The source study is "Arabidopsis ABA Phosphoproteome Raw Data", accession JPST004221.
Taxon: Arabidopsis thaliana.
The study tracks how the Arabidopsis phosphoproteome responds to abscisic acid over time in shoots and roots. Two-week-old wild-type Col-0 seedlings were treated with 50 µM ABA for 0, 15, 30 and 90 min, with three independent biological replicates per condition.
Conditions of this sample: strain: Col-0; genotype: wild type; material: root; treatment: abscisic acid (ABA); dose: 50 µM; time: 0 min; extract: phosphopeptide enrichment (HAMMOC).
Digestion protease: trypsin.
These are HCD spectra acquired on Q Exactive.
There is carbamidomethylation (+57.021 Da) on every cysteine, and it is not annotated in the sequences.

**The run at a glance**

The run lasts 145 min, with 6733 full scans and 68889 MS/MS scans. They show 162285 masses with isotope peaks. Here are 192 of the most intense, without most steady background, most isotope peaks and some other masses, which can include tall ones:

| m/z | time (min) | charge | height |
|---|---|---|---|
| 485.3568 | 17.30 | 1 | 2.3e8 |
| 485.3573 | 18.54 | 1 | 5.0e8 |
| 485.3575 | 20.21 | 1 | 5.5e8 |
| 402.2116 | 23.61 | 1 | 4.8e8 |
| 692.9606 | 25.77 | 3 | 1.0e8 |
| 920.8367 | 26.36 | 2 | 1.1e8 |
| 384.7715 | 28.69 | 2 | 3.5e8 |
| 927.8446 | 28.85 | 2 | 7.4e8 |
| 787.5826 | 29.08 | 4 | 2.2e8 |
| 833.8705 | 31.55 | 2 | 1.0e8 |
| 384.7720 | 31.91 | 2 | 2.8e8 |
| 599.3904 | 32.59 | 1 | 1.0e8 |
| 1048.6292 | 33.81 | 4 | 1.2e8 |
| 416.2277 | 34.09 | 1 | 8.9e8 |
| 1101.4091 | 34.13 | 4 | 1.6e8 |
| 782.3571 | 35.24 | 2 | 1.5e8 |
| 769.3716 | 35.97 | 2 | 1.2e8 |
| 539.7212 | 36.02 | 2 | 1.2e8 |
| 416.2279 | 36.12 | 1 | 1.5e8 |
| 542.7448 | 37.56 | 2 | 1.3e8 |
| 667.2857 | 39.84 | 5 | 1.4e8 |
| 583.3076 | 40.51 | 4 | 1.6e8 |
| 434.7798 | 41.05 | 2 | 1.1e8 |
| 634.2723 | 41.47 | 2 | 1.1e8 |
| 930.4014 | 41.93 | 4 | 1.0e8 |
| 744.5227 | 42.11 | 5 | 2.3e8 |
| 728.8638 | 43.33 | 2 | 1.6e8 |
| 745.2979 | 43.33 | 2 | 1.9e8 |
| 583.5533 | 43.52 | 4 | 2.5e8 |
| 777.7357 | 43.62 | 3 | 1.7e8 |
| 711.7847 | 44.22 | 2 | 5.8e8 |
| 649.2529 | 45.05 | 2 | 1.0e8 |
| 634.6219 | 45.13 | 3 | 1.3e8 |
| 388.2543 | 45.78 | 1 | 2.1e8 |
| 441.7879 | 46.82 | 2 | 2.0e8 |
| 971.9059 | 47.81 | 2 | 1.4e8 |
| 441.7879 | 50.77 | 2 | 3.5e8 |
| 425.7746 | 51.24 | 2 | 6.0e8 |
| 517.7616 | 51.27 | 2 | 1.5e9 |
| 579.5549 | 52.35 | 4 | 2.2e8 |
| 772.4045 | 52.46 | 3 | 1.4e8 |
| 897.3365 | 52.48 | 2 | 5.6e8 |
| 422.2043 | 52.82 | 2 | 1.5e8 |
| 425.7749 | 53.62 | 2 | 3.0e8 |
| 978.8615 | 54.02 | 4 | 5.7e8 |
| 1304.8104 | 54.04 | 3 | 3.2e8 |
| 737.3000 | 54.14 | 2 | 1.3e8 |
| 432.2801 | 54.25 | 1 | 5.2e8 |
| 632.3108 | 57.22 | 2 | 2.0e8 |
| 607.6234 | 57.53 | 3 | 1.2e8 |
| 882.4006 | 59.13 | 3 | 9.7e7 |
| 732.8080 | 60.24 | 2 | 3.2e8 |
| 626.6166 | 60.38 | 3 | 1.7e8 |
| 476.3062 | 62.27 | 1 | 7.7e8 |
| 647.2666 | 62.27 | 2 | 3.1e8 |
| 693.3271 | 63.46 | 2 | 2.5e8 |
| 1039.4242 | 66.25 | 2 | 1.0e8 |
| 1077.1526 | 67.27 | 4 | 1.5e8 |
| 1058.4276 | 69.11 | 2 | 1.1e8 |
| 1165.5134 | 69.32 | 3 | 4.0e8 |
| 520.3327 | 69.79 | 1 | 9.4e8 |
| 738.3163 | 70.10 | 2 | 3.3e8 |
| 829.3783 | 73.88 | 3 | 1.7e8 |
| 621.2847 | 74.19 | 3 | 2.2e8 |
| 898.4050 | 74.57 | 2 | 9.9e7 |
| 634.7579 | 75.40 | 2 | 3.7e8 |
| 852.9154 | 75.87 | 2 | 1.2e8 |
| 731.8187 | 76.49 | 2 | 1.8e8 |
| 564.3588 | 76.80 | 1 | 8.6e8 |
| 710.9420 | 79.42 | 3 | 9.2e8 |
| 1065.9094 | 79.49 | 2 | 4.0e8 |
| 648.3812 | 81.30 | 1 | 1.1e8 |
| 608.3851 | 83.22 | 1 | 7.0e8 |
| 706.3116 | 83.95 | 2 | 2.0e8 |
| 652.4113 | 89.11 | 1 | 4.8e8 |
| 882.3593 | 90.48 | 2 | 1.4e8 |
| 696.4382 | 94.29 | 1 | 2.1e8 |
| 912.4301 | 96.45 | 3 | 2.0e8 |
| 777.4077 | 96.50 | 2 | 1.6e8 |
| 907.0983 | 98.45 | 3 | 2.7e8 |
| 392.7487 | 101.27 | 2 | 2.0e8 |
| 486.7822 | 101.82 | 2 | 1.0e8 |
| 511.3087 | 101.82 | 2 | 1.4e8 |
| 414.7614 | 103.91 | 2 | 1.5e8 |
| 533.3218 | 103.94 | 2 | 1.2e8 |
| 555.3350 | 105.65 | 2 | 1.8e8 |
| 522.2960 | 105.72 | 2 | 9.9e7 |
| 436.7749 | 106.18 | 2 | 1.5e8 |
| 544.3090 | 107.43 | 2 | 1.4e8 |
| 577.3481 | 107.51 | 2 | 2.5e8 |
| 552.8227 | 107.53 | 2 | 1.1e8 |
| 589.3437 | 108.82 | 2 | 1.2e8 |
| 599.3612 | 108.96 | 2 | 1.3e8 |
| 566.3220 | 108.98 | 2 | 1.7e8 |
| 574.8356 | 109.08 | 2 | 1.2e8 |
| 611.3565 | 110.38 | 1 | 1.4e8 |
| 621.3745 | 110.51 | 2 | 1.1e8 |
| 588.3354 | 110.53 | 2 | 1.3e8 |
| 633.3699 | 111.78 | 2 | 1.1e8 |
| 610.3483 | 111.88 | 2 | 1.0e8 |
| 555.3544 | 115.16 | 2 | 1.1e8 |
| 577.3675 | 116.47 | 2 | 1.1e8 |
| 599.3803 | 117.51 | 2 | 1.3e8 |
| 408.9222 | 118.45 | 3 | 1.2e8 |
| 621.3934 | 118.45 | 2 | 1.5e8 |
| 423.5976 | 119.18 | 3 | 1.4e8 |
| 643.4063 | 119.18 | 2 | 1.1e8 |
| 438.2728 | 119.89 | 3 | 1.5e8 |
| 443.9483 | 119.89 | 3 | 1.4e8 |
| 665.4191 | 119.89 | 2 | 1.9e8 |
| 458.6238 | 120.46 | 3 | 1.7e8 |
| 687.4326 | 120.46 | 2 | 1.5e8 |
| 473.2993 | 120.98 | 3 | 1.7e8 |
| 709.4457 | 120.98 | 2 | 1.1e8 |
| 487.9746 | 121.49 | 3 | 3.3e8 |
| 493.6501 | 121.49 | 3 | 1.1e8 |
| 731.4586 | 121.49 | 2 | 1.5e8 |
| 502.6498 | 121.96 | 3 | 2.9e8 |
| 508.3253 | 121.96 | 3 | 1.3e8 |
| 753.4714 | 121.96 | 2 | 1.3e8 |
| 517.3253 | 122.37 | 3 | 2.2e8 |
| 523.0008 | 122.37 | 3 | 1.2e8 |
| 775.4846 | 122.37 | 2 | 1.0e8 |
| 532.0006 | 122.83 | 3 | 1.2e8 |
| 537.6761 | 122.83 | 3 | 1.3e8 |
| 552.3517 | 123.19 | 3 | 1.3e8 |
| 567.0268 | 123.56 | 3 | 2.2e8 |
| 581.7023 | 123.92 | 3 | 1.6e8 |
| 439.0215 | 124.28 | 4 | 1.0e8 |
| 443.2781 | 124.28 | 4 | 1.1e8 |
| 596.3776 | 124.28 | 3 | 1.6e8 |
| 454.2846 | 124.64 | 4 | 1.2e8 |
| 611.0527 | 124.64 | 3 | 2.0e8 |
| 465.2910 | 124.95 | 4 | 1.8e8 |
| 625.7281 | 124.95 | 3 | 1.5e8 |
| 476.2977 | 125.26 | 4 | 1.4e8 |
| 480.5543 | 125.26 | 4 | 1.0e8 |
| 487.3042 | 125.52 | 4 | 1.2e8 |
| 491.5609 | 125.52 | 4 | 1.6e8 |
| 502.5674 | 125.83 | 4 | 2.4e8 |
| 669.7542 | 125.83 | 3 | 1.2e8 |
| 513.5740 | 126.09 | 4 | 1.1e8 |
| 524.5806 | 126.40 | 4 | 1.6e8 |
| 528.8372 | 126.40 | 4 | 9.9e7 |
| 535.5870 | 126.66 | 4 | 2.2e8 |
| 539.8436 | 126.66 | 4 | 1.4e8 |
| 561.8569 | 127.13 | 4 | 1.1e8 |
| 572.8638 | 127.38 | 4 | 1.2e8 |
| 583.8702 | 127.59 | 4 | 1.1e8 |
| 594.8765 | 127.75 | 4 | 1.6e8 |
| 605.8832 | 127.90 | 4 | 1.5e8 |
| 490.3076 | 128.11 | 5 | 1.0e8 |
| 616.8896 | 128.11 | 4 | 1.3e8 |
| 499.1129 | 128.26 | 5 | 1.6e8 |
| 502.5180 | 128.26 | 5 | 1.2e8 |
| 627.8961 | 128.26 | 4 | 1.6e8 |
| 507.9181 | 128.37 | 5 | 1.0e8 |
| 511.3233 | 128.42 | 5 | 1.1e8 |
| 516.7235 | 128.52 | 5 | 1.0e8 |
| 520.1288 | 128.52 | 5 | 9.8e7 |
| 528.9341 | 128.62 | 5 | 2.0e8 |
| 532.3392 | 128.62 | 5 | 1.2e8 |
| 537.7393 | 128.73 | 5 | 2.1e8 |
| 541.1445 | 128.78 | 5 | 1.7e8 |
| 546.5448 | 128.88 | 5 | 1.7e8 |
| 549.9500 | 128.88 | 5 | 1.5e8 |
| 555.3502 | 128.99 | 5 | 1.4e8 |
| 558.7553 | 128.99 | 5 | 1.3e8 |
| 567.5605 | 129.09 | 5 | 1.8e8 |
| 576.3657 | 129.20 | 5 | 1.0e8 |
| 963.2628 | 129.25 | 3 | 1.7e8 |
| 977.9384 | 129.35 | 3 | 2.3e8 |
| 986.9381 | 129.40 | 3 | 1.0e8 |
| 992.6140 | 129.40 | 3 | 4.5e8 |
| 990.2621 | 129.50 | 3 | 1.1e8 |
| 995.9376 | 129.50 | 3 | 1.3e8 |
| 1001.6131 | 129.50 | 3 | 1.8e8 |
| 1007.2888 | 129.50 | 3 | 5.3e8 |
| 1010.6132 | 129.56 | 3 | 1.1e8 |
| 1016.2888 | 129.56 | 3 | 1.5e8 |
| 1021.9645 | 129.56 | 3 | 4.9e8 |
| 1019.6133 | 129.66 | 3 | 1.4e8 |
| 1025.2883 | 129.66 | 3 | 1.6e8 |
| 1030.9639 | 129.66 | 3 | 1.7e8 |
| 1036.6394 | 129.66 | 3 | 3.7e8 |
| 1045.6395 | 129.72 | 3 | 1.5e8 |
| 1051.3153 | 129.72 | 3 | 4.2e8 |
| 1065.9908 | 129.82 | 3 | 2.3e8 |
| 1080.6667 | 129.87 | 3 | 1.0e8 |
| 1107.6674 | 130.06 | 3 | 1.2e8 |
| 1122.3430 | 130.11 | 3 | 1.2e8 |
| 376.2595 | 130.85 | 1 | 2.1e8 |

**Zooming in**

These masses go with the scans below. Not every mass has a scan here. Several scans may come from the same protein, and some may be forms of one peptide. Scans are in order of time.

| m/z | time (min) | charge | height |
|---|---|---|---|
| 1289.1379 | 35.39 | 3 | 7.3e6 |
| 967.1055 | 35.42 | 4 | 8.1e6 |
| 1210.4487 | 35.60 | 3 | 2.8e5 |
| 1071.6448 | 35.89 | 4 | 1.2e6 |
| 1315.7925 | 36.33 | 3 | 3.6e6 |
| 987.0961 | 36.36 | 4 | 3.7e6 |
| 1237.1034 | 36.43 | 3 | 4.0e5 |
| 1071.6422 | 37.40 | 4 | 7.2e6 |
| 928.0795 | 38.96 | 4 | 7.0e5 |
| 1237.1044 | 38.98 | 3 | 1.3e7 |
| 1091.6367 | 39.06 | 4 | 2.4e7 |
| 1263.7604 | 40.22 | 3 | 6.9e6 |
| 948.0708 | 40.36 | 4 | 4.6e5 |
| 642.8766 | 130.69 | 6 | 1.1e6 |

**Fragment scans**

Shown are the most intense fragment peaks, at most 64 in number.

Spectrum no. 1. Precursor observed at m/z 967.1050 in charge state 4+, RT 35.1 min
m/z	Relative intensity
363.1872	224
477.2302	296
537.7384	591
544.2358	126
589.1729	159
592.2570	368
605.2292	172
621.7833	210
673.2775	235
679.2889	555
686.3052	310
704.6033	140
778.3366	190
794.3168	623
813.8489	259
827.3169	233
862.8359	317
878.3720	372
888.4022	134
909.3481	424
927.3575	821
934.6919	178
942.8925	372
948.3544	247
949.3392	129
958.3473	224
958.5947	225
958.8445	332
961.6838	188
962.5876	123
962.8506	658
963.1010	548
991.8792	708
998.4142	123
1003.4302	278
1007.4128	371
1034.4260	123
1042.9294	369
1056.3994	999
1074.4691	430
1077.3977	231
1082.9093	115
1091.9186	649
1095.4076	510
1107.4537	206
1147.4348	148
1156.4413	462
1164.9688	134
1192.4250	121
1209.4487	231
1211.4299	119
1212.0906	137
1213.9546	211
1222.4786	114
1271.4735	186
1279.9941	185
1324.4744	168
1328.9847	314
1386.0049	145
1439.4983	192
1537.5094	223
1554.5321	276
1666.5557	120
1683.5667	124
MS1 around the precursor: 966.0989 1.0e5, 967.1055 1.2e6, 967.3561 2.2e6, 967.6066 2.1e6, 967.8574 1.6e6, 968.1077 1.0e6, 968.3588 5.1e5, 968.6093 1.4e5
Possible peptides: {"REEEESKDAPAES(+79.97)DAEEEAEDDDNEGDDSDNESK": "99%"}
What each peak is:
ion	m/z
y_3	363.1872
y_4	477.2302
b_9++	537.7384
b_4	544.2358
y_5	592.2570
y_11++	605.2292
b_11++	621.7833
b_5	673.2775
y_6	679.2889
b_12++	686.3052
b_18+++	704.6033
y_7	794.3168
b_15-H3PO4++	813.8489
b_14++	827.3169
b_15++	862.8359
b_16-H3PO4++	878.3720
b_7	888.4022
y_8	909.3481
b_16++	927.3575
b_17-H3PO4++	942.8925
y_9-H2O	948.3544
y_9-NH3	949.3392
prec-NH3++++	962.8506
prec-NH3++++ isotope	963.1010
b_17++	991.8792
b_8	1003.4302
b_18-H3PO4++	1007.4128
b_19-H3PO4++	1042.9294
b_18++	1056.3994
b_9	1074.4691
y_10-H2O	1077.3977
b_19-H2O++	1082.9093
b_19++	1091.9186
y_10	1095.4076
b_20-H3PO4++	1107.4537
b_20-H2O++	1147.4348
b_20++	1156.4413
b_21-H3PO4++	1164.9688
y_11-NH3	1192.4250
y_11	1209.4487
b_32+++	1211.4299
b_21++	1213.9546
b_22-H3PO4++	1222.4786
b_22++	1271.4735
b_23-H3PO4++	1279.9941
y_12	1324.4744
b_23++	1328.9847
b_24++	1386.0049
y_13	1439.4983
y_14-NH3	1537.5094
y_14	1554.5321
y_15-NH3	1666.5557
y_15	1683.5667

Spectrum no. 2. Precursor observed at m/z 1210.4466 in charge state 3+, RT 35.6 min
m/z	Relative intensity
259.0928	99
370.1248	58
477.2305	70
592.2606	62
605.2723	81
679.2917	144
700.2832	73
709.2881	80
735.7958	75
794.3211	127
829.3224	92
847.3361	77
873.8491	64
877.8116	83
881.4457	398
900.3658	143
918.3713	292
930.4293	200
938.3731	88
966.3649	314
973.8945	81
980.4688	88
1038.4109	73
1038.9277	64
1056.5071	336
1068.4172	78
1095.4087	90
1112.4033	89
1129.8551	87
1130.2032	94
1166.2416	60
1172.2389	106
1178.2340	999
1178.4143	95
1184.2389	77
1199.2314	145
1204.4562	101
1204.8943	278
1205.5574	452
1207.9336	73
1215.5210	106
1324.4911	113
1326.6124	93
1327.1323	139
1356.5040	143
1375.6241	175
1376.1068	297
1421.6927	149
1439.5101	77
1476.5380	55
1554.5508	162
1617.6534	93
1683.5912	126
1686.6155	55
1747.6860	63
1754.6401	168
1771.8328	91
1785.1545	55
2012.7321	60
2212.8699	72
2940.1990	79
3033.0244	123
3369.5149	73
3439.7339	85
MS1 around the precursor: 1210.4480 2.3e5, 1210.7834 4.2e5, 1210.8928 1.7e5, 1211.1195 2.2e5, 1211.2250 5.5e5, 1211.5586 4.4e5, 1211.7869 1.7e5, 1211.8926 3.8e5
Relative to scan 1, the neutral mass is about 236.07 Da lighter. Recurring here: scan 1's y_5, y_6, y_7, y_10, y_12, y_13, y_14 and y_15. Moved by the same mass, divided by the ion's charge: that scan's b_14++ to 709.2881 (b_13++ here), b_17++ to 873.8491 (b_16++ here), b_18++ to 938.3731 (b_17++ here), b_19++ to 973.8945 (b_18++ here), b_20++ to 1038.4109 (b_19++ here).
Possible peptides: {"EEEESKDAPAESDAEEEAEDDDNEGDDSDNESK": "99%"}
What each peak is:
ion	m/z
b_2	259.0928
b_3-H2O	370.1248
y_4	477.2305
y_5	592.2606
y_6	679.2917
b_13-H2O++	700.2832
b_13++	709.2881
b_14-H2O++	735.7958
y_7	794.3211
b_7-H2O	829.3224
b_7	847.3361
b_16++	873.8491
y_16++	877.8116
b_8-H2O	900.3658
b_8	918.3713
b_17++	938.3731
y_9	966.3649
b_18++	973.8945
b_19++	1038.4109
y_10	1095.4087
prec-H2O+++	1204.4562
y_22++	1207.9336
b_11	1215.5210
y_12	1324.4911
y_25++	1356.5040
y_13	1439.5101
y_14	1554.5508
b_15	1617.6534
y_15	1683.5912
y_16	1754.6401
y_18	2012.7321

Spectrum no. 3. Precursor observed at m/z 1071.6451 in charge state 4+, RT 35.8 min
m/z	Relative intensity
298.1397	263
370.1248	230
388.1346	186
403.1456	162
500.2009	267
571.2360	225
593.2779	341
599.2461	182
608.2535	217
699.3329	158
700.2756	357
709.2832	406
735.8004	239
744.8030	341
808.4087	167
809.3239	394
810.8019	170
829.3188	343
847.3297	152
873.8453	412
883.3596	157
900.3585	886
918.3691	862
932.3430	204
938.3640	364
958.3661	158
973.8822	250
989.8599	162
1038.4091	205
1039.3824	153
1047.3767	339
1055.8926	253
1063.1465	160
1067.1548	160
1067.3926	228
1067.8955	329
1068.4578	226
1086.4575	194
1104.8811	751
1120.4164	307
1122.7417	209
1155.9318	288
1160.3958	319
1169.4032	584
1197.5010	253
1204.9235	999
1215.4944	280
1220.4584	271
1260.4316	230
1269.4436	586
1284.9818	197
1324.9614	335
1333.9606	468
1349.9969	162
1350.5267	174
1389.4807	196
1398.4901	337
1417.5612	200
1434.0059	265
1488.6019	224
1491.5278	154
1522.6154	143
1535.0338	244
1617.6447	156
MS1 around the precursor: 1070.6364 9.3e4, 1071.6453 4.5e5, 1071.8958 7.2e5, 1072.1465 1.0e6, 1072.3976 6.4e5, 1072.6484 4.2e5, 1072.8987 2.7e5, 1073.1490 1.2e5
Compared with scan 2, the neutral mass is about 654.23 Da heavier. Recurring here: scan 2's b_8, b_11, b_13++, b_15, b_16++, b_17++, b_18++ and b_19++. Moved by the same mass, divided by the ion's charge: scan 2's y_16++ to 1204.9235 (y_21++ here), y_22++ to 1535.0338 (y_27++ here).
Possible peptides: {"EEEESKDAPAESDAEEEAEDDDNEGDDS(+79.97)DNESKSEETK": "85%", "EEEESKDAPAESDAEEEAEDDDNEGDDSDNES(+79.97)KSEETK": "10%"}
What each peak is for the first candidate:
ion	m/z
int PAE	298.1397
b_3-H2O	370.1248
b_3	388.1346
int AESD	403.1456
int PAESD	500.2009
int PAESDA	571.2360
y_5	593.2779
b_11-H2O++	599.2461
b_11++	608.2535
b_13-H2O++	700.2756
b_13++	709.2832
b_14-H2O++	735.8004
b_14++	744.8030
y_7	808.4087
b_15++	809.3239
y_14++	810.8019
b_7-H2O	829.3188
b_7	847.3297
b_16++	873.8453
y_16-H3PO4++	883.3596
b_8-H2O	900.3585
b_8	918.3691
y_16++	932.3430
b_17++	938.3640
b_18++	973.8822
y_17++	989.8599
b_19++	1038.4091
y_37++++	1039.3824
y_18++	1047.3767
y_19-H3PO4++	1055.8926
prec-NH3++++	1067.3926
b_10-H2O	1068.4578
b_10	1086.4575
y_19++	1104.8811
y_20-H3PO4++	1120.4164
y_30+++	1122.7417
y_21-H3PO4++	1155.9318
y_20-H2O++	1160.3958
y_20++	1169.4032
b_11-H2O	1197.5010
y_21++	1204.9235
b_11	1215.4944
y_22-H3PO4++	1220.4584
y_22-H2O++	1260.4316
y_22++	1269.4436
y_23-H3PO4++	1284.9818
y_23-H2O++	1324.9614
y_23++	1333.9606
y_24-H2O++	1389.4807
y_24++	1398.4901
b_13	1417.5612
y_25++	1434.0059
b_14	1488.6019
y_26++	1491.5278
y_14-H3PO4	1522.6154
y_27++	1535.0338
b_15	1617.6447

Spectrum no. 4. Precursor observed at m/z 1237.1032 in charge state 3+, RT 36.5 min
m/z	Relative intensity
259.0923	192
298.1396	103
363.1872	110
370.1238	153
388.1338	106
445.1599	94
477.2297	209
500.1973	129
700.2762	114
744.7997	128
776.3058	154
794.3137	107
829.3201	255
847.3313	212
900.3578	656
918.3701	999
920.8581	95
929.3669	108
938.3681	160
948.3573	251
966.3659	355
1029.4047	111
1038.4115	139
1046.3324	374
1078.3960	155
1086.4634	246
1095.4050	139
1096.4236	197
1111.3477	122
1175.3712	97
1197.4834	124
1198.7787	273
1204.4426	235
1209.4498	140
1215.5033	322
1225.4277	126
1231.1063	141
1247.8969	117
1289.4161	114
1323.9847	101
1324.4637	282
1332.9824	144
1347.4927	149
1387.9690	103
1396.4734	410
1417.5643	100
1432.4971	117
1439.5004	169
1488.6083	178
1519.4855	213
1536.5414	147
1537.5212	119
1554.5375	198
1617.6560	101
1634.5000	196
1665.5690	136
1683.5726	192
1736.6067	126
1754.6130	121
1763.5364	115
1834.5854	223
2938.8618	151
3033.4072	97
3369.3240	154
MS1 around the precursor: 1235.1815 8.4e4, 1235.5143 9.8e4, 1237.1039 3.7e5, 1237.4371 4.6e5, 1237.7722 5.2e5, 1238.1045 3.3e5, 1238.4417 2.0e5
Compared with scan 2, the neutral mass is about 79.97 Da heavier. Recurring here: scan 2's b_2, b_7, b_8, b_11, b_15, b_17++, b_19++ and y_4. Moved by the same mass: scan 2's y_9 to 1046.3324, y_10 to 1175.3712, y_13 to 1519.4855, y_14 to 1634.5000, y_15 to 1763.5364.
Possible peptides: {"EEEESKDAPAESDAEEEAEDDDNEGDDS(+79.97)DNESK": "85%", "EEEESKDAPAES(+79.97)DAEEEAEDDDNEGDDSDNESK": "10%"}
What each peak is for the first candidate:
ion	m/z
b_2	259.0923
int PAE	298.1396
y_3	363.1872
b_3-H2O	370.1238
b_3	388.1338
int DAEE	445.1599
y_4	477.2297
int PAESD	500.1973
b_13-H2O++	700.2762
b_14++	744.7997
y_7-H3PO4	776.3058
b_7-H2O	829.3201
b_7	847.3313
b_8-H2O	900.3578
b_8	918.3701
b_17-H2O++	929.3669
b_17++	938.3681
y_9-H3PO4	948.3573
b_19-H2O++	1029.4047
b_19++	1038.4115
y_9	1046.3324
b_10	1086.4634
y_19++	1111.3477
y_10	1175.3712
b_11-H2O	1197.4834
prec-H3PO4+++	1204.4426
b_11	1215.5033
prec-H2O+++	1231.1063
y_22++	1247.8969
y_11	1289.4161
b_24-NH3++	1323.9847
y_25-H3PO4++	1347.4927
y_25-NH3++	1387.9690
y_25++	1396.4734
b_13	1417.5643
b_14	1488.6083
y_13	1519.4855
y_14-H3PO4	1536.5414
b_15	1617.6560
y_14	1634.5000
y_15-H3PO4	1665.5690
y_16-H3PO4	1736.6067
y_15	1763.5364
y_16	1834.5854

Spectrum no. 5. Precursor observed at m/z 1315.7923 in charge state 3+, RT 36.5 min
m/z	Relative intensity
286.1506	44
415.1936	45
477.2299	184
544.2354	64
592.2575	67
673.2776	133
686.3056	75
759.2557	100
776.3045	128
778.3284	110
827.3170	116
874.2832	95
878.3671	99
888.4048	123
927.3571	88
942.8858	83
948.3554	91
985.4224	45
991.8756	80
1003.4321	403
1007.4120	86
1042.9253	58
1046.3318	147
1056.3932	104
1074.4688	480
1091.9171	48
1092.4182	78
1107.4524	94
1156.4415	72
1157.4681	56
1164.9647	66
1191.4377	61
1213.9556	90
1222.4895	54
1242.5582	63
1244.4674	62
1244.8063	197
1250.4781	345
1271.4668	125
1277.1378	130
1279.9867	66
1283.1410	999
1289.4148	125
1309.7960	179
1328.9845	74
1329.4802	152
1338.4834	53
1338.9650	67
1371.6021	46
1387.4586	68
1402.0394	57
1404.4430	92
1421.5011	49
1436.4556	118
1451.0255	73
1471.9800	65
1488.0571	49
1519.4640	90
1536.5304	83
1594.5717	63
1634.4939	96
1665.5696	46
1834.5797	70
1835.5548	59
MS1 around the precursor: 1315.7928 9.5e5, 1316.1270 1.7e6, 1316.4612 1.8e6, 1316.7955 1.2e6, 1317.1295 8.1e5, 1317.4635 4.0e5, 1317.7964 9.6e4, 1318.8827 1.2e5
Compared with scan 1, this peptide measures about 79.96 Da heavier. The peaks in common include scan 1's b_18++, b_19++, b_20++, b_21++, b_22++, b_23++, y_4 and y_5. Shifted by that mass: scan 1's y_6 to 759.2557, y_7 to 874.2832, y_11 to 1289.4148, y_12 to 1404.4430, y_13 to 1519.4640.
Possible peptides: {"REEEESKDAPAES(+79.97)DAEEEAEDDDNEGDDS(+79.97)DNESK": "99%"}
What each peak is:
ion	m/z
b_2	286.1506
b_3	415.1936
y_4	477.2299
b_4	544.2354
y_5	592.2575
b_5	673.2776
b_12++	686.3056
y_6	759.2557
y_7-H3PO4	776.3045
b_14-H3PO4++	778.3284
b_14++	827.3170
y_7	874.2832
b_16-H3PO4++	878.3671
b_7	888.4048
b_16++	927.3571
b_17-H3PO4++	942.8858
y_9-H3PO4	948.3554
b_8-H2O	985.4224
b_17++	991.8756
b_8	1003.4321
b_18-H3PO4++	1007.4120
b_19-H3PO4++	1042.9253
y_9	1046.3318
b_18++	1056.3932
b_9	1074.4688
b_19++	1091.9171
b_19++ isotope	1092.4182
b_20-H3PO4++	1107.4524
b_20++	1156.4415
b_21-H3PO4++	1164.9647
y_11-H3PO4	1191.4377
b_21++	1213.9556
b_11	1242.5582
b_22++	1271.4668
b_23-H3PO4++	1279.9867
prec-H3PO4+++	1283.1410
y_11	1289.4148
prec-H2O+++	1309.7960
b_23++	1328.9845
b_23++ isotope	1329.4802
b_12	1371.6021
y_25-H3PO4++	1387.4586
y_12	1404.4430
y_13-H3PO4	1421.5011
y_25++	1436.4556
y_26++	1471.9800
y_13	1519.4640
y_14	1634.4939
y_15-H3PO4	1665.5696
y_16	1834.5797

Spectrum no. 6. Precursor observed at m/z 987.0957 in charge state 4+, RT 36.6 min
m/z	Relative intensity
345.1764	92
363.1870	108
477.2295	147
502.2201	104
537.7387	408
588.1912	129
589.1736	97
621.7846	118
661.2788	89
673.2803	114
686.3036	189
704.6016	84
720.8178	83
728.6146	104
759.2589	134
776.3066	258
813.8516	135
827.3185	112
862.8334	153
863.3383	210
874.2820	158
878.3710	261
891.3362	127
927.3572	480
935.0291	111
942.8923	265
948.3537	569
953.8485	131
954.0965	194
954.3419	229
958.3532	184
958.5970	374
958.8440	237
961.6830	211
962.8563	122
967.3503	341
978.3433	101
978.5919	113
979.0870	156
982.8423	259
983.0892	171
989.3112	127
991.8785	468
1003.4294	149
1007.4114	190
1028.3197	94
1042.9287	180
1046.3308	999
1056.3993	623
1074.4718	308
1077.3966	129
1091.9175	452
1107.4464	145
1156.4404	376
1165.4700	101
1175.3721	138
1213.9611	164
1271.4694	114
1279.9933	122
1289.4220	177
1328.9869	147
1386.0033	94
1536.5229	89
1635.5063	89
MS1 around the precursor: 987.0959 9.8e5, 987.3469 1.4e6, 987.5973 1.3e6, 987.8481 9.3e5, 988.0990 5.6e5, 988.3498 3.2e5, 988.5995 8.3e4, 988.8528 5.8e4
Same neutral mass as scan 5, at another charge and at about the same time. The peaks in common include that scan's b_21++, b_22++, b_23++, y_4, y_6, y_7, y_9 and y_11.
Possible peptides: {"REEEESKDAPAES(+79.97)DAEEEAEDDDNEGDDS(+79.97)DNESK": "98%"}
What each peak is:
ion	m/z
y_3-H2O	345.1764
y_3	363.1870
y_4	477.2295
b_8++	502.2201
b_9++	537.7387
y_10++	588.1912
b_11++	621.7846
y_6-H3PO4	661.2788
b_5	673.2803
b_12++	686.3036
b_18+++	704.6016
b_13-H3PO4++	720.8178
y_6	759.2589
y_7-H3PO4	776.3066
b_15-H3PO4++	813.8516
b_14++	827.3185
b_15++	862.8334
b_15++ isotope	863.3383
y_7	874.2820
b_16-H3PO4++	878.3710
y_8-H3PO4	891.3362
b_16++	927.3572
b_17-H3PO4++	942.8923
y_9-H3PO4	948.3537
b_25+++	967.3503
prec-NH3++++	982.8423
prec-NH3++++ isotope	983.0892
y_8	989.3112
b_17++	991.8785
b_8	1003.4294
b_18-H3PO4++	1007.4114
y_9-H2O	1028.3197
b_19-H3PO4++	1042.9287
y_9	1046.3308
b_18++	1056.3993
b_9	1074.4718
y_10-H3PO4	1077.3966
b_19++	1091.9175
b_20-H3PO4++	1107.4464
b_20++	1156.4404
y_10	1175.3721
b_21++	1213.9611
b_22++	1271.4694
b_23-H3PO4++	1279.9933
y_11	1289.4220
b_23++	1328.9869
b_24++	1386.0033

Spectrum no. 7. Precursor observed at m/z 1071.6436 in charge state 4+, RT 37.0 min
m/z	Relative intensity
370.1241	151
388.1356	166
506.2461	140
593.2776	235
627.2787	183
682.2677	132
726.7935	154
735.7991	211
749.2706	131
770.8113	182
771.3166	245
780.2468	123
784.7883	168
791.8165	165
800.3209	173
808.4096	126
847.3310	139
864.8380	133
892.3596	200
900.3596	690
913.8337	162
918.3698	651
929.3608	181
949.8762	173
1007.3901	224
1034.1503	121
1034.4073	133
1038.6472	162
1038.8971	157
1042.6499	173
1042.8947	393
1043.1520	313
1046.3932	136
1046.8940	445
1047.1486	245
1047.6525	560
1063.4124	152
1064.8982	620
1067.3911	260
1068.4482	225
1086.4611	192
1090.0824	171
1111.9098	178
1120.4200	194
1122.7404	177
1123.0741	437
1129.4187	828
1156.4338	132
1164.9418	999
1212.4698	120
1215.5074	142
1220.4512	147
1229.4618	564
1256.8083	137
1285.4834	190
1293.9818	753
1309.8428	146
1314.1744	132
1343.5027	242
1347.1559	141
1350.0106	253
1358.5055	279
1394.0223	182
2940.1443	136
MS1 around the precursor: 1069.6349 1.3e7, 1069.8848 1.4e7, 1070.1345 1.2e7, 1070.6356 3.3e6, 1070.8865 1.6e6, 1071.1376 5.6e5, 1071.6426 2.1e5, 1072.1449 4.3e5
Same precursor as scan 3. A modification may sit on another residue here, which would move the fragments between the two sites. Recurring here: that scan's b_3, b_7, b_8, b_10, b_11, y_5, y_7 and y_30+++.
Possible peptides: {"EEEESKDAPAES(+79.97)DAEEEAEDDDNEGDDSDNESKSEETK": "99%"}
What each peak is:
ion	m/z
b_3-H2O	370.1241
b_3	388.1356
y_4	506.2461
y_5	593.2776
y_11++	627.2787
b_14-H3PO4++	735.7991
b_13++	749.2706
y_14++	770.8113
y_14++ isotope	771.3166
b_14++	784.7883
b_15-H3PO4++	800.3209
y_7	808.4096
b_7	847.3310
b_16-H3PO4++	864.8380
y_16++	892.3596
b_8-H2O	900.3596
b_16++	913.8337
b_8	918.3698
b_17-H3PO4++	929.3608
y_17++	949.8762
y_18++	1007.3901
prec-H3PO4++++	1047.1486
y_19++	1064.8982
prec-NH3++++	1067.3911
b_10-H2O	1068.4482
b_10	1086.4611
y_20-H2O++	1120.4200
y_30+++	1122.7404
y_30+++ isotope	1123.0741
y_20++	1129.4187
y_21-NH3++	1156.4338
y_21++	1164.9418
b_11	1215.5074
y_22-H2O++	1220.4512
y_22++	1229.4618
y_23-NH3++	1285.4834
y_23++	1293.9818
y_24++	1358.5055
y_25++	1394.0223

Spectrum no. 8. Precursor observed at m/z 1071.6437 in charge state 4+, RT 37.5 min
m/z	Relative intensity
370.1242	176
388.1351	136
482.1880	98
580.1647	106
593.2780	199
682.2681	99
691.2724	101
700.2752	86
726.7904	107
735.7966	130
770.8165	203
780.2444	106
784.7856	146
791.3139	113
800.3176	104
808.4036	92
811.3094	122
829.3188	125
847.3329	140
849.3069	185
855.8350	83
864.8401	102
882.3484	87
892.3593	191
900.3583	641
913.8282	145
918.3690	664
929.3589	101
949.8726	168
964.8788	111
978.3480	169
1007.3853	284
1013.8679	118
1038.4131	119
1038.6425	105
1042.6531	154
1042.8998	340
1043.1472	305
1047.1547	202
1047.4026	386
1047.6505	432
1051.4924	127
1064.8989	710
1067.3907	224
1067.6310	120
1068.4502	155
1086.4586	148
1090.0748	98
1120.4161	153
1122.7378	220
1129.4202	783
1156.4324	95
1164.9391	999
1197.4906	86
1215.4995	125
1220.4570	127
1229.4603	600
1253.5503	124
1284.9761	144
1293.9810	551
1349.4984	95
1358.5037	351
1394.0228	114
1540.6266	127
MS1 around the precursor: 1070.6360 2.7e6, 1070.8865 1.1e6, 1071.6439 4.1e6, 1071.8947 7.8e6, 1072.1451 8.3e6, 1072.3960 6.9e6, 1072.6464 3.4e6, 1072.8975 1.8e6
Same precursor as scan 7. Shared peaks include that scan's y_19++, y_20++, y_21++, y_22++, y_23++, y_24++, y_25++ and y_30+++.
Possible peptides: {"EEEESKDAPAES(+79.97)DAEEEAEDDDNEGDDSDNESKSEETK": "99%"}
What each peak is:
ion	m/z
b_3-H2O	370.1242
b_3	388.1351
int PAES(+79.97)D	580.1647
y_5	593.2780
b_13-H3PO4++	700.2752
b_14-H3PO4++	735.7966
y_14++	770.8165
b_14++	784.7856
b_15-H3PO4++	800.3176
y_7	808.4036
b_7-H2O	829.3188
b_7	847.3329
b_15++	849.3069
b_16-H3PO4++	864.8401
y_16++	892.3593
b_8-H2O	900.3583
b_16++	913.8282
b_8	918.3690
b_17-H3PO4++	929.3589
y_17++	949.8726
b_18-H3PO4++	964.8788
b_17++	978.3480
y_18++	1007.3853
b_18++	1013.8679
prec-H3PO4++++	1047.1547
prec-H3PO4++++ isotope	1047.4026
prec-H3PO4++++ 2nd isotope	1047.6505
y_9	1051.4924
y_19++	1064.8989
prec-NH3++++	1067.3907
b_10-H2O	1068.4502
b_10	1086.4586
y_20-H2O++	1120.4161
y_30+++	1122.7378
y_20++	1129.4202
y_21-NH3++	1156.4324
y_21++	1164.9391
b_11-H2O	1197.4906
b_11	1215.4995
y_22-H2O++	1220.4570
y_22++	1229.4603
y_11	1253.5503
y_23-H2O++	1284.9761
y_23++	1293.9810
y_24-H2O++	1349.4984
y_24++	1358.5037
y_25++	1394.0228
y_14	1540.6266

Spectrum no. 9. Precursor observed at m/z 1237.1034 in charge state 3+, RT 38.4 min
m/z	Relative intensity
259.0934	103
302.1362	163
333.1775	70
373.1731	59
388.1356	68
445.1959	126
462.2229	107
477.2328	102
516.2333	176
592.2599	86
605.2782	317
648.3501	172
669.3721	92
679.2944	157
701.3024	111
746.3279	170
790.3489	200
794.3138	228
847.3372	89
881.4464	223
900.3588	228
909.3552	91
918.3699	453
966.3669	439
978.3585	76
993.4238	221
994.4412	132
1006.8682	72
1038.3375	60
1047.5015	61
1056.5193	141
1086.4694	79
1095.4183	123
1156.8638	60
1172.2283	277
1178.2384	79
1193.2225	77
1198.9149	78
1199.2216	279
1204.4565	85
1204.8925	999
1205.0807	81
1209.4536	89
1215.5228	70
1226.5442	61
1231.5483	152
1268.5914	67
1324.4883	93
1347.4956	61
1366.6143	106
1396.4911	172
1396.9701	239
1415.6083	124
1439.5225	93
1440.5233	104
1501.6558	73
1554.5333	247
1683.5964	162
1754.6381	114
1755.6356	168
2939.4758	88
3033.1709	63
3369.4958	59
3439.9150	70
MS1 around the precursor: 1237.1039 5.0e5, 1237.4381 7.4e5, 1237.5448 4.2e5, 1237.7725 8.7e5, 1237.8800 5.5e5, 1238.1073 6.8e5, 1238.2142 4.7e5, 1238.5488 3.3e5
Same precursor as scan 4, but 2 min later. A modification may sit on another residue here, which would move the fragments between the two sites. Shared peaks include scan 4's b_2, b_3, b_7, b_8, b_10, b_11, y_4 and y_25++.
Possible peptides: {"EEEESKDAPAES(+79.97)DAEEEAEDDDNEGDDSDNESK": "99%"}
What each peak is:
ion	m/z
b_2	259.0934
b_3	388.1356
y_4	477.2328
y_5	592.2599
y_6	679.2944
y_7	794.3138
b_7	847.3372
b_8-H2O	900.3588
y_8	909.3552
b_8	918.3699
y_9	966.3669
b_17++	978.3585
y_18++	1006.8682
b_10	1086.4694
y_10	1095.4183
y_22-H3PO4++	1198.9149
prec-H3PO4+++	1204.4565
y_11	1209.4536
b_11	1215.5228
y_12	1324.4883
y_25-H3PO4++	1347.4956
y_25++	1396.4911
y_13	1439.5225
y_27-H3PO4++	1440.5233
y_14	1554.5333
y_15	1683.5964
y_16	1754.6381
y_16 isotope	1755.6356

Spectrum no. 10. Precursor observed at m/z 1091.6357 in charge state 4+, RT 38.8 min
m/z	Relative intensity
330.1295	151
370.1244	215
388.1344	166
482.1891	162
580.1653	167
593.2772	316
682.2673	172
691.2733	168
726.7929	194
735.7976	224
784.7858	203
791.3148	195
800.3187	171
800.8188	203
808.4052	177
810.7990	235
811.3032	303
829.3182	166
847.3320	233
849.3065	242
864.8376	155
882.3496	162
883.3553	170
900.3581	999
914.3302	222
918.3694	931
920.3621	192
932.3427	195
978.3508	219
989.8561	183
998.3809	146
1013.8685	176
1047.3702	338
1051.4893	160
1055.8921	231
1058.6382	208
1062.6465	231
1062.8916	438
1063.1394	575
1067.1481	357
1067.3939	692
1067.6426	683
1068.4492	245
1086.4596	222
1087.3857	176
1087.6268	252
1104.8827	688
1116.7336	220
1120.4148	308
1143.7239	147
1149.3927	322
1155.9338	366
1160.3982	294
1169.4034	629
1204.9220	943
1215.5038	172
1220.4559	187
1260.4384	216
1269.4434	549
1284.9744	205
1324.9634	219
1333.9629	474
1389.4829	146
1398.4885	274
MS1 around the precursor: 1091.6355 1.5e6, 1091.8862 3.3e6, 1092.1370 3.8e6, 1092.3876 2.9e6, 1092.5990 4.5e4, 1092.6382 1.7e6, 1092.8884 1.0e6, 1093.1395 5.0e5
Compared with scan 3, this peptide measures about 79.96 Da heavier. Recurring here: scan 3's y_17++, y_18++, y_19++, y_20++, y_21++, y_22++, y_23++ and y_24++. Moved by the same mass, divided by the ion's charge: that scan's b_14++ to 784.7858, b_15++ to 849.3065, b_17++ to 978.3508, b_18++ to 1013.8685, y_30+++ to 1149.3927.
Possible peptides: {"EEEESKDAPAES(+79.97)DAEEEAEDDDNEGDDS(+79.97)DNESKSEETK": "90%"}
What each peak is:
ion	m/z
int AEE	330.1295
b_3-H2O	370.1244
b_3	388.1344
int PAES(+79.97)D	580.1653
y_5	593.2772
b_14-H3PO4++	735.7976
b_14++	784.7858
b_15-H3PO4++	800.3187
b_15-H3PO4++ isotope	800.8188
y_7	808.4052
y_14++	810.7990
y_14++ isotope	811.3032
b_7-H2O	829.3182
b_7	847.3320
b_15++	849.3065
b_16-H3PO4++	864.8376
y_16-H3PO4++	883.3553
b_8-H2O	900.3581
b_8	918.3694
y_16++	932.3427
b_17++	978.3508
y_17++	989.8561
b_18++	1013.8685
y_18++	1047.3702
y_9	1051.4893
y_19-H3PO4++	1055.8921
prec-H3PO4++++	1067.1481
prec-H3PO4++++ isotope	1067.3939
prec-H3PO4++++ 2nd isotope	1067.6426
b_10-H2O	1068.4492
b_10	1086.4596
prec-NH3++++	1087.3857
y_19++	1104.8827
y_20-H3PO4++	1120.4148
y_30+++	1149.3927
y_21-H3PO4++	1155.9338
y_20-H2O++	1160.3982
y_20++	1169.4034
y_21++	1204.9220
b_11	1215.5038
y_22-H3PO4++	1220.4559
y_22-H2O++	1260.4384
y_22++	1269.4434
y_23-H3PO4++	1284.9744
y_23-H2O++	1324.9634
y_23++	1333.9629
y_24-H2O++	1389.4829
y_24++	1398.4885

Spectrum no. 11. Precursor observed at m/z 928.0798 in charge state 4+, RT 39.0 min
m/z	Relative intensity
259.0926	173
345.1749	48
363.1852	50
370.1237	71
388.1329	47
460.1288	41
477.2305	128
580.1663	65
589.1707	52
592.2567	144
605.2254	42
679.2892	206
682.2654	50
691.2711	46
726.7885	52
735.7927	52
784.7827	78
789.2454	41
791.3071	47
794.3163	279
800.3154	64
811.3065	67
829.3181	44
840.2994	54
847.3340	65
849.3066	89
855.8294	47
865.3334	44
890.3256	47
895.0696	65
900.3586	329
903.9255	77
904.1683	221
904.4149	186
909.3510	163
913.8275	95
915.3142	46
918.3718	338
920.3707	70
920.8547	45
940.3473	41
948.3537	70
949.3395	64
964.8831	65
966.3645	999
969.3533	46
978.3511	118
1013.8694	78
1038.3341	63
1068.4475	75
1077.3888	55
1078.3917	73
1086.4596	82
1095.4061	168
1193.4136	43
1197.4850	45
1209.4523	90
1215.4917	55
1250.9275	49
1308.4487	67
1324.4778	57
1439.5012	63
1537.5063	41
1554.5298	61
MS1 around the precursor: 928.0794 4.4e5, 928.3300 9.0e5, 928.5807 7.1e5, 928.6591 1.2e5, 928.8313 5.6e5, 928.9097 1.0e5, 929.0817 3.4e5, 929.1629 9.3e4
Same neutral mass as scan 9, in a different charge state. The peaks in common include scan 9's y_7, y_8, y_9, y_10, y_11, y_12, y_13 and y_14.
Possible peptides: {"EEEESKDAPAES(+79.97)DAEEEAEDDDNEGDDSDNESK": "99%"}
What each peak is:
ion	m/z
b_2	259.0926
y_3-H2O	345.1749
y_3	363.1852
b_3-H2O	370.1237
b_3	388.1329
int DDDN	460.1288
y_4	477.2305
int PAES(+79.97)D	580.1663
y_5	592.2567
y_11++	605.2254
y_6	679.2892
b_14-H3PO4++	735.7927
b_14++	784.7827
y_7	794.3163
b_15-H3PO4++	800.3154
b_7-H2O	829.3181
b_15-H2O++	840.2994
b_7	847.3340
b_15++	849.3066
b_8-H2O	900.3586
y_8	909.3510
b_16++	913.8275
b_8	918.3718
y_9-H2O	948.3537
y_9-NH3	949.3395
b_18-H3PO4++	964.8831
y_9	966.3645
b_17-H2O++	969.3533
b_17++	978.3511
b_18++	1013.8694
b_10-H2O	1068.4475
y_10-H2O	1077.3888
b_19++	1078.3917
b_10	1086.4596
y_10	1095.4061
b_21++	1193.4136
b_11-H2O	1197.4850
y_11	1209.4523
b_11	1215.4917
b_22++	1250.9275
y_12	1324.4778
y_13	1439.5012
y_14-NH3	1537.5063
y_14	1554.5298

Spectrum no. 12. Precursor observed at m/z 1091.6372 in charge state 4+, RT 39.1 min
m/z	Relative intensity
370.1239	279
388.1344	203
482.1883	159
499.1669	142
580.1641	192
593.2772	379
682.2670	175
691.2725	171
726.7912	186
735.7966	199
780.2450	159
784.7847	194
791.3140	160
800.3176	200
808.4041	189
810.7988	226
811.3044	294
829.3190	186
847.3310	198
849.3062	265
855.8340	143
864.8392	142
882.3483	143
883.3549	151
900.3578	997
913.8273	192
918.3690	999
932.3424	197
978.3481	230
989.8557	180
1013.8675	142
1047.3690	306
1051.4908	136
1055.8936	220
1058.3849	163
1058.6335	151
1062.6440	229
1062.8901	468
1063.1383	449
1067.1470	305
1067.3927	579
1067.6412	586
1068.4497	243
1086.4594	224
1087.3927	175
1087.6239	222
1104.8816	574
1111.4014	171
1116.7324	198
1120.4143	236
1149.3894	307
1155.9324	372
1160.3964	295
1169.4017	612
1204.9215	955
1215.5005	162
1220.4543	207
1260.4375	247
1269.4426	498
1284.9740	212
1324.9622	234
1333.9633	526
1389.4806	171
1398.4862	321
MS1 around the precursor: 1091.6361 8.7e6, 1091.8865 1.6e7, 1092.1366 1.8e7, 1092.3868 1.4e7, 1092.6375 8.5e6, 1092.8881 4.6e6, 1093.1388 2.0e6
Same precursor as scan 10 and at about the same time. Recurring here: that scan's y_18++, y_19++, y_20++, y_21++, y_22++, y_23++, y_24++ and y_30+++.
Possible peptides: {"EEEESKDAPAES(+79.97)DAEEEAEDDDNEGDDS(+79.97)DNESKSEETK": "90%"}
What each peak is:
ion	m/z
b_3-H2O	370.1239
b_3	388.1344
b_4-H2O	499.1669
int PAES(+79.97)D	580.1641
y_5	593.2772
b_14-H3PO4++	735.7966
b_14++	784.7847
b_15-H3PO4++	800.3176
y_7	808.4041
y_14++	810.7988
y_14++ isotope	811.3044
b_7-H2O	829.3190
b_7	847.3310
b_15++	849.3062
b_16-H3PO4++	864.8392
y_16-H3PO4++	883.3549
b_8-H2O	900.3578
b_16++	913.8273
b_8	918.3690
y_16++	932.3424
b_17++	978.3481
y_17++	989.8557
b_18++	1013.8675
y_18++	1047.3690
y_9	1051.4908
y_19-H3PO4++	1055.8936
prec-H3PO4++++	1067.1470
prec-H3PO4++++ isotope	1067.3927
prec-H3PO4++++ 2nd isotope	1067.6412
b_10-H2O	1068.4497
b_10	1086.4594
y_19++	1104.8816
y_20-H3PO4++	1120.4143
y_30+++	1149.3894
y_21-H3PO4++	1155.9324
y_20-H2O++	1160.3964
y_20++	1169.4017
y_21++	1204.9215
b_11	1215.5005
y_22-H3PO4++	1220.4543
y_22-H2O++	1260.4375
y_22++	1269.4426
y_23-H3PO4++	1284.9740
y_23-H2O++	1324.9622
y_23++	1333.9633
y_24-H2O++	1389.4806
y_24++	1398.4862

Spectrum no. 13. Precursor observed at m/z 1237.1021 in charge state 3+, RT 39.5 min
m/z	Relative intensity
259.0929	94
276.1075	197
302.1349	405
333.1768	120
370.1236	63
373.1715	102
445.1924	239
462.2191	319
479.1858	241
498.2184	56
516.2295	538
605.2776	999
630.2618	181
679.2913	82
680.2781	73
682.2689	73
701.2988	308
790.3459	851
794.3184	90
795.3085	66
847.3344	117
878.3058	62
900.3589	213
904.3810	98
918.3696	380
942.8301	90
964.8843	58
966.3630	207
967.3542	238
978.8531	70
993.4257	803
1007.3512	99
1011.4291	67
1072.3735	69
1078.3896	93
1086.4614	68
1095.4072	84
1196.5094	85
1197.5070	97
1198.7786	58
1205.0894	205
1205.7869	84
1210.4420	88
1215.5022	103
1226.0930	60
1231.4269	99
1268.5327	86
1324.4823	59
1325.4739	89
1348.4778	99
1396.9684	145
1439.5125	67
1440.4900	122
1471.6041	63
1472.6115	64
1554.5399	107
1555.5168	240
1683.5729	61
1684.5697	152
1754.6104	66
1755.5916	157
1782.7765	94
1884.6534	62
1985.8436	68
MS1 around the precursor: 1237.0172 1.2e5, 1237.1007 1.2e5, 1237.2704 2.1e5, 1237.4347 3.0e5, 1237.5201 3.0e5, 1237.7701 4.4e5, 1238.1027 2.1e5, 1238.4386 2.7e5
The same precursor as scan 4, but 3 min later. A modification may sit on another residue here, which would move the fragments between the two sites. Shared peaks include scan 4's b_2, b_7, b_8, b_10 and b_11.
Possible peptides: {"EEEESKDAPAES(+79.97)DAEEEAEDDDNEGDDSDNESK": "90%"}
What each peak is:
ion	m/z
b_2	259.0929
b_3-H2O	370.1236
y_6	679.2913
y_7	794.3184
b_7	847.3344
b_8-H2O	900.3589
b_8	918.3696
b_18-H3PO4++	964.8843
y_9	966.3630
b_19++	1078.3896
b_10	1086.4614
y_10	1095.4072
b_11	1215.5022
prec-NH3+++	1231.4269
y_12	1324.4823
y_13	1439.5125
y_14	1554.5399
y_15	1683.5729
y_16	1754.6104

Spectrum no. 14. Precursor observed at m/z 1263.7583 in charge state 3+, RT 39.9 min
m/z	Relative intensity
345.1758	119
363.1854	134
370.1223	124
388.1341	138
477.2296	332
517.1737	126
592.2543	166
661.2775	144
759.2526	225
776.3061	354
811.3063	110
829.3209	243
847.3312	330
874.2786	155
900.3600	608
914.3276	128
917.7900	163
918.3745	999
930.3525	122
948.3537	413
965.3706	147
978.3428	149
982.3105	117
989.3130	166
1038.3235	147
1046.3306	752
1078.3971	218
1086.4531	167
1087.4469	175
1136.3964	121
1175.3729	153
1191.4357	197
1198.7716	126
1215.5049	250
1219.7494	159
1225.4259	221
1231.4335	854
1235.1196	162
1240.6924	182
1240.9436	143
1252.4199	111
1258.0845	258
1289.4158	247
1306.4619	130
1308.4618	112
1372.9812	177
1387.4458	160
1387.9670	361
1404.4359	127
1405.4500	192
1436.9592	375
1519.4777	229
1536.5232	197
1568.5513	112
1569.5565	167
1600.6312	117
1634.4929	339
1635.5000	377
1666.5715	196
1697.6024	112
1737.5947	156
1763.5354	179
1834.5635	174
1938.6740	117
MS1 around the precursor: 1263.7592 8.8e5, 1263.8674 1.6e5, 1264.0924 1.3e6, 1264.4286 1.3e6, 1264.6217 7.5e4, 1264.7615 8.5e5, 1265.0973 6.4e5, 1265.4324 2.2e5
Relative to scan 11, the neutral mass is about 79.96 Da heavier. Recurring here: that scan's b_8, b_10, b_11, b_17++, b_19++, y_3, y_4 and y_5. Moved by the same mass: scan 11's y_6 to 759.2526, y_7 to 874.2786, y_8 to 989.3130, y_9 to 1046.3306, y_10 to 1175.3729.
Possible peptides: {"EEEESKDAPAES(+79.97)DAEEEAEDDDNEGDDS(+79.97)DNESK": "98%"}
What each peak is:
ion	m/z
y_3-H2O	345.1758
y_3	363.1854
b_3-H2O	370.1223
b_3	388.1341
y_4	477.2296
b_4	517.1737
y_5	592.2543
y_6-H3PO4	661.2775
y_6	759.2526
y_7-H3PO4	776.3061
b_7-H2O	829.3209
b_7	847.3312
y_7	874.2786
b_8-H2O	900.3600
y_16++	917.7900
b_8	918.3745
y_9-H3PO4	948.3537
b_17++	978.3428
y_17++	982.3105
y_8	989.3130
y_18-NH3++	1038.3235
y_9	1046.3306
b_19++	1078.3971
b_10	1086.4531
b_10 isotope	1087.4469
y_10	1175.3729
y_11-H3PO4	1191.4357
b_11	1215.5049
prec-NH3+++	1258.0845
y_11	1289.4158
y_12-H3PO4	1306.4619
y_25-H3PO4++	1387.4458
y_12	1404.4359
y_12 isotope	1405.4500
y_13	1519.4777
y_14-H3PO4	1536.5232
b_14	1568.5513
b_14 isotope	1569.5565
y_14	1634.4929
y_14 isotope	1635.5000
b_15	1697.6024
y_15	1763.5354
y_16	1834.5635
b_17-NH3	1938.6740

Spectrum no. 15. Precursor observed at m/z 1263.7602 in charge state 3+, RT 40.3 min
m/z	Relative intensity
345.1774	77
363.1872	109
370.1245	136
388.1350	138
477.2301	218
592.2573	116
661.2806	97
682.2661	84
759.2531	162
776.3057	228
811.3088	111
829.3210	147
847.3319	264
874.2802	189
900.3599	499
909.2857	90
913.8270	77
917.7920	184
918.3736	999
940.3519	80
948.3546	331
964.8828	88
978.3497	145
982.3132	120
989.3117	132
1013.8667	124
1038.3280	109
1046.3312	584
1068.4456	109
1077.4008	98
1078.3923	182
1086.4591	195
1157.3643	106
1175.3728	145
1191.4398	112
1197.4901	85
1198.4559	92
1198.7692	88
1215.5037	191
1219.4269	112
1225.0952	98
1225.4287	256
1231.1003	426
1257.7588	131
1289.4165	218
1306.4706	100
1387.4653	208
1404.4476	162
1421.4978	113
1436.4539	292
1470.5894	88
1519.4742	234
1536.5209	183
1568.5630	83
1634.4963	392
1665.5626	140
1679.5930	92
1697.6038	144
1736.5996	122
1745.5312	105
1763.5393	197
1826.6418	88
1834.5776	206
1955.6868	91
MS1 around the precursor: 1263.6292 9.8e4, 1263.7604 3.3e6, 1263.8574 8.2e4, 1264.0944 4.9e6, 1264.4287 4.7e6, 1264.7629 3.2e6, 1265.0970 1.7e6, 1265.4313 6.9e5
Same precursor as scan 14 and at about the same time. Recurring here: that scan's y_11, y_12, y_13, y_14, y_15, y_16, y_16++ and y_17++.
Possible peptides: {"EEEESKDAPAES(+79.97)DAEEEAEDDDNEGDDS(+79.97)DNESK": "99%"}
What each peak is:
ion	m/z
y_3-H2O	345.1774
y_3	363.1872
b_3-H2O	370.1245
b_3	388.1350
y_4	477.2301
y_5	592.2573
y_6-H3PO4	661.2806
y_6	759.2531
y_7-H3PO4	776.3057
b_7-H2O	829.3210
b_7	847.3319
y_7	874.2802
b_8-H2O	900.3599
y_16-NH3++	909.2857
b_16++	913.8270
y_16++	917.7920
b_8	918.3736
y_9-H3PO4	948.3546
b_18-H3PO4++	964.8828
b_17++	978.3497
y_17++	982.3132
y_8	989.3117
b_18++	1013.8667
y_18-NH3++	1038.3280
y_9	1046.3312
b_10-H2O	1068.4456
y_10-H3PO4	1077.4008
b_19++	1078.3923
b_10	1086.4591
y_10-H2O	1157.3643
y_10	1175.3728
y_11-H3PO4	1191.4398
b_11-H2O	1197.4901
b_11	1215.5037
prec-H3PO4+++	1231.1003
prec-H2O+++	1257.7588
y_11	1289.4165
y_12-H3PO4	1306.4706
y_25-H3PO4++	1387.4653
y_12	1404.4476
y_13-H3PO4	1421.4978
y_25++	1436.4539
b_14-H3PO4	1470.5894
y_13	1519.4742
y_14-H3PO4	1536.5209
b_14	1568.5630
y_14	1634.4963
y_15-H3PO4	1665.5626
b_15-H2O	1679.5930
b_15	1697.6038
y_16-H3PO4	1736.5996
y_15-H2O	1745.5312
y_15	1763.5393
b_16	1826.6418
y_16	1834.5776
b_17	1955.6868

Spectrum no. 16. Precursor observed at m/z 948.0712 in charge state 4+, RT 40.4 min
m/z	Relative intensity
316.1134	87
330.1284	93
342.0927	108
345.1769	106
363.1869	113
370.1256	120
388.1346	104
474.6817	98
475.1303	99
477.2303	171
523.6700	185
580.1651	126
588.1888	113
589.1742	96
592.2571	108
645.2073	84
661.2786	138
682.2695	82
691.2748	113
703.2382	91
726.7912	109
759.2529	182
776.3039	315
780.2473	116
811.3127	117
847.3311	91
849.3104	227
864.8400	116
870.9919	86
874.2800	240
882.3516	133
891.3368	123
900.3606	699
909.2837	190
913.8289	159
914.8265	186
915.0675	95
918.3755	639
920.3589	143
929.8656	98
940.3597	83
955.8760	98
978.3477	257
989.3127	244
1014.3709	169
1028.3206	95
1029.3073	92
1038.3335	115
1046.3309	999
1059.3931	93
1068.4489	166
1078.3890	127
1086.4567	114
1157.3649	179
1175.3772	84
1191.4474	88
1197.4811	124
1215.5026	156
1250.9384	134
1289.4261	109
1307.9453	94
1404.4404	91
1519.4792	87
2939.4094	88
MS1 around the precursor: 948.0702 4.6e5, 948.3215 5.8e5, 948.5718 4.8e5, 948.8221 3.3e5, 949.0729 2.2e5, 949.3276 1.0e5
Same neutral mass as scan 14, in a different charge state and at about the same time. Shared peaks include scan 14's y_6, y_7, y_8, y_9, y_10, y_11, y_12 and y_13.
Possible peptides: {"EEEESKDAPAES(+79.97)DAEEEAEDDDNEGDDS(+79.97)DNESK": "99%"}
What each peak is:
ion	m/z
int DAE	316.1134
int AEE	330.1284
y_3-H2O	345.1769
y_3	363.1869
b_3-H2O	370.1256
b_3	388.1346
y_9-H3PO4++	474.6817
int EDDD	475.1303
y_4	477.2303
y_9++	523.6700
int PAES(+79.97)D	580.1651
y_10++	588.1888
y_5	592.2571
y_11++	645.2073
y_6-H3PO4	661.2786
y_6	759.2529
y_7-H3PO4	776.3039
b_7	847.3311
b_15++	849.3104
b_16-H3PO4++	864.8400
y_7	874.2800
y_8-H3PO4	891.3368
b_8-H2O	900.3606
y_16-NH3++	909.2837
b_16++	913.8289
b_8	918.3755
b_17++	978.3477
y_8	989.3127
y_9-H2O	1028.3206
y_9-NH3	1029.3073
y_18-NH3++	1038.3335
y_9	1046.3309
b_10-H2O	1068.4489
b_19++	1078.3890
b_10	1086.4567
y_10-H2O	1157.3649
y_10	1175.3772
y_11-H3PO4	1191.4474
b_11-H2O	1197.4811
b_11	1215.5026
b_22++	1250.9384
y_11	1289.4261
b_23++	1307.9453
y_12	1404.4404
y_13	1519.4792

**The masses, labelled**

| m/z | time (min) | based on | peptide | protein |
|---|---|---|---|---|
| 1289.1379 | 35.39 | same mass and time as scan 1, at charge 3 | REEEESKDAPAES(+79.97)DAEEEAEDDDNEGDDSDNESK | CRT1 |
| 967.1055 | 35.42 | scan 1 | REEEESKDAPAES(+79.97)DAEEEAEDDDNEGDDSDNESK | CRT1 |
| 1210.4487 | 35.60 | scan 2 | EEEESKDAPAESDAEEEAEDDDNEGDDSDNESK | CRT1 |
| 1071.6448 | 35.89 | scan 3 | EEEESKDAPAESDAEEEAEDDDNEGDDS(+79.97)DNESKSEETK (site uncertain) | CRT1 |
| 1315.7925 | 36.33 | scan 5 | REEEESKDAPAES(+79.97)DAEEEAEDDDNEGDDS(+79.97)DNESK | CRT1 |
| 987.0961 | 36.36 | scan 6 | REEEESKDAPAES(+79.97)DAEEEAEDDDNEGDDS(+79.97)DNESK | CRT1 |
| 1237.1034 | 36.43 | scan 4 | EEEESKDAPAESDAEEEAEDDDNEGDDS(+79.97)DNESK (site uncertain) | CRT1 |
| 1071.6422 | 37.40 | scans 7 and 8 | EEEESKDAPAES(+79.97)DAEEEAEDDDNEGDDSDNESKSEETK | CRT1 |
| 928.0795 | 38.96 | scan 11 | EEEESKDAPAES(+79.97)DAEEEAEDDDNEGDDSDNESK | CRT1 |
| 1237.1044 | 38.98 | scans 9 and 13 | EEEESKDAPAES(+79.97)DAEEEAEDDDNEGDDSDNESK | CRT1 |
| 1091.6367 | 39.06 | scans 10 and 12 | EEEESKDAPAES(+79.97)DAEEEAEDDDNEGDDS(+79.97)DNESKSEETK | CRT1 |
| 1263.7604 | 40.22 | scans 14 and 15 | EEEESKDAPAES(+79.97)DAEEEAEDDDNEGDDS(+79.97)DNESK | CRT1 |
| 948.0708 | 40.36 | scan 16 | EEEESKDAPAES(+79.97)DAEEEAEDDDNEGDDS(+79.97)DNESK | CRT1 |
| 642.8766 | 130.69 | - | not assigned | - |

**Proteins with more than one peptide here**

- Scans 1, 2, 3, 4, 5, 6, 7, 8, 9, 10, 11, 12, 13, 14, 15 and 16: 3 peptides of Calreticulin-1 (CRT1, O04151). These scans cover residues 369-407 of its 425 residues.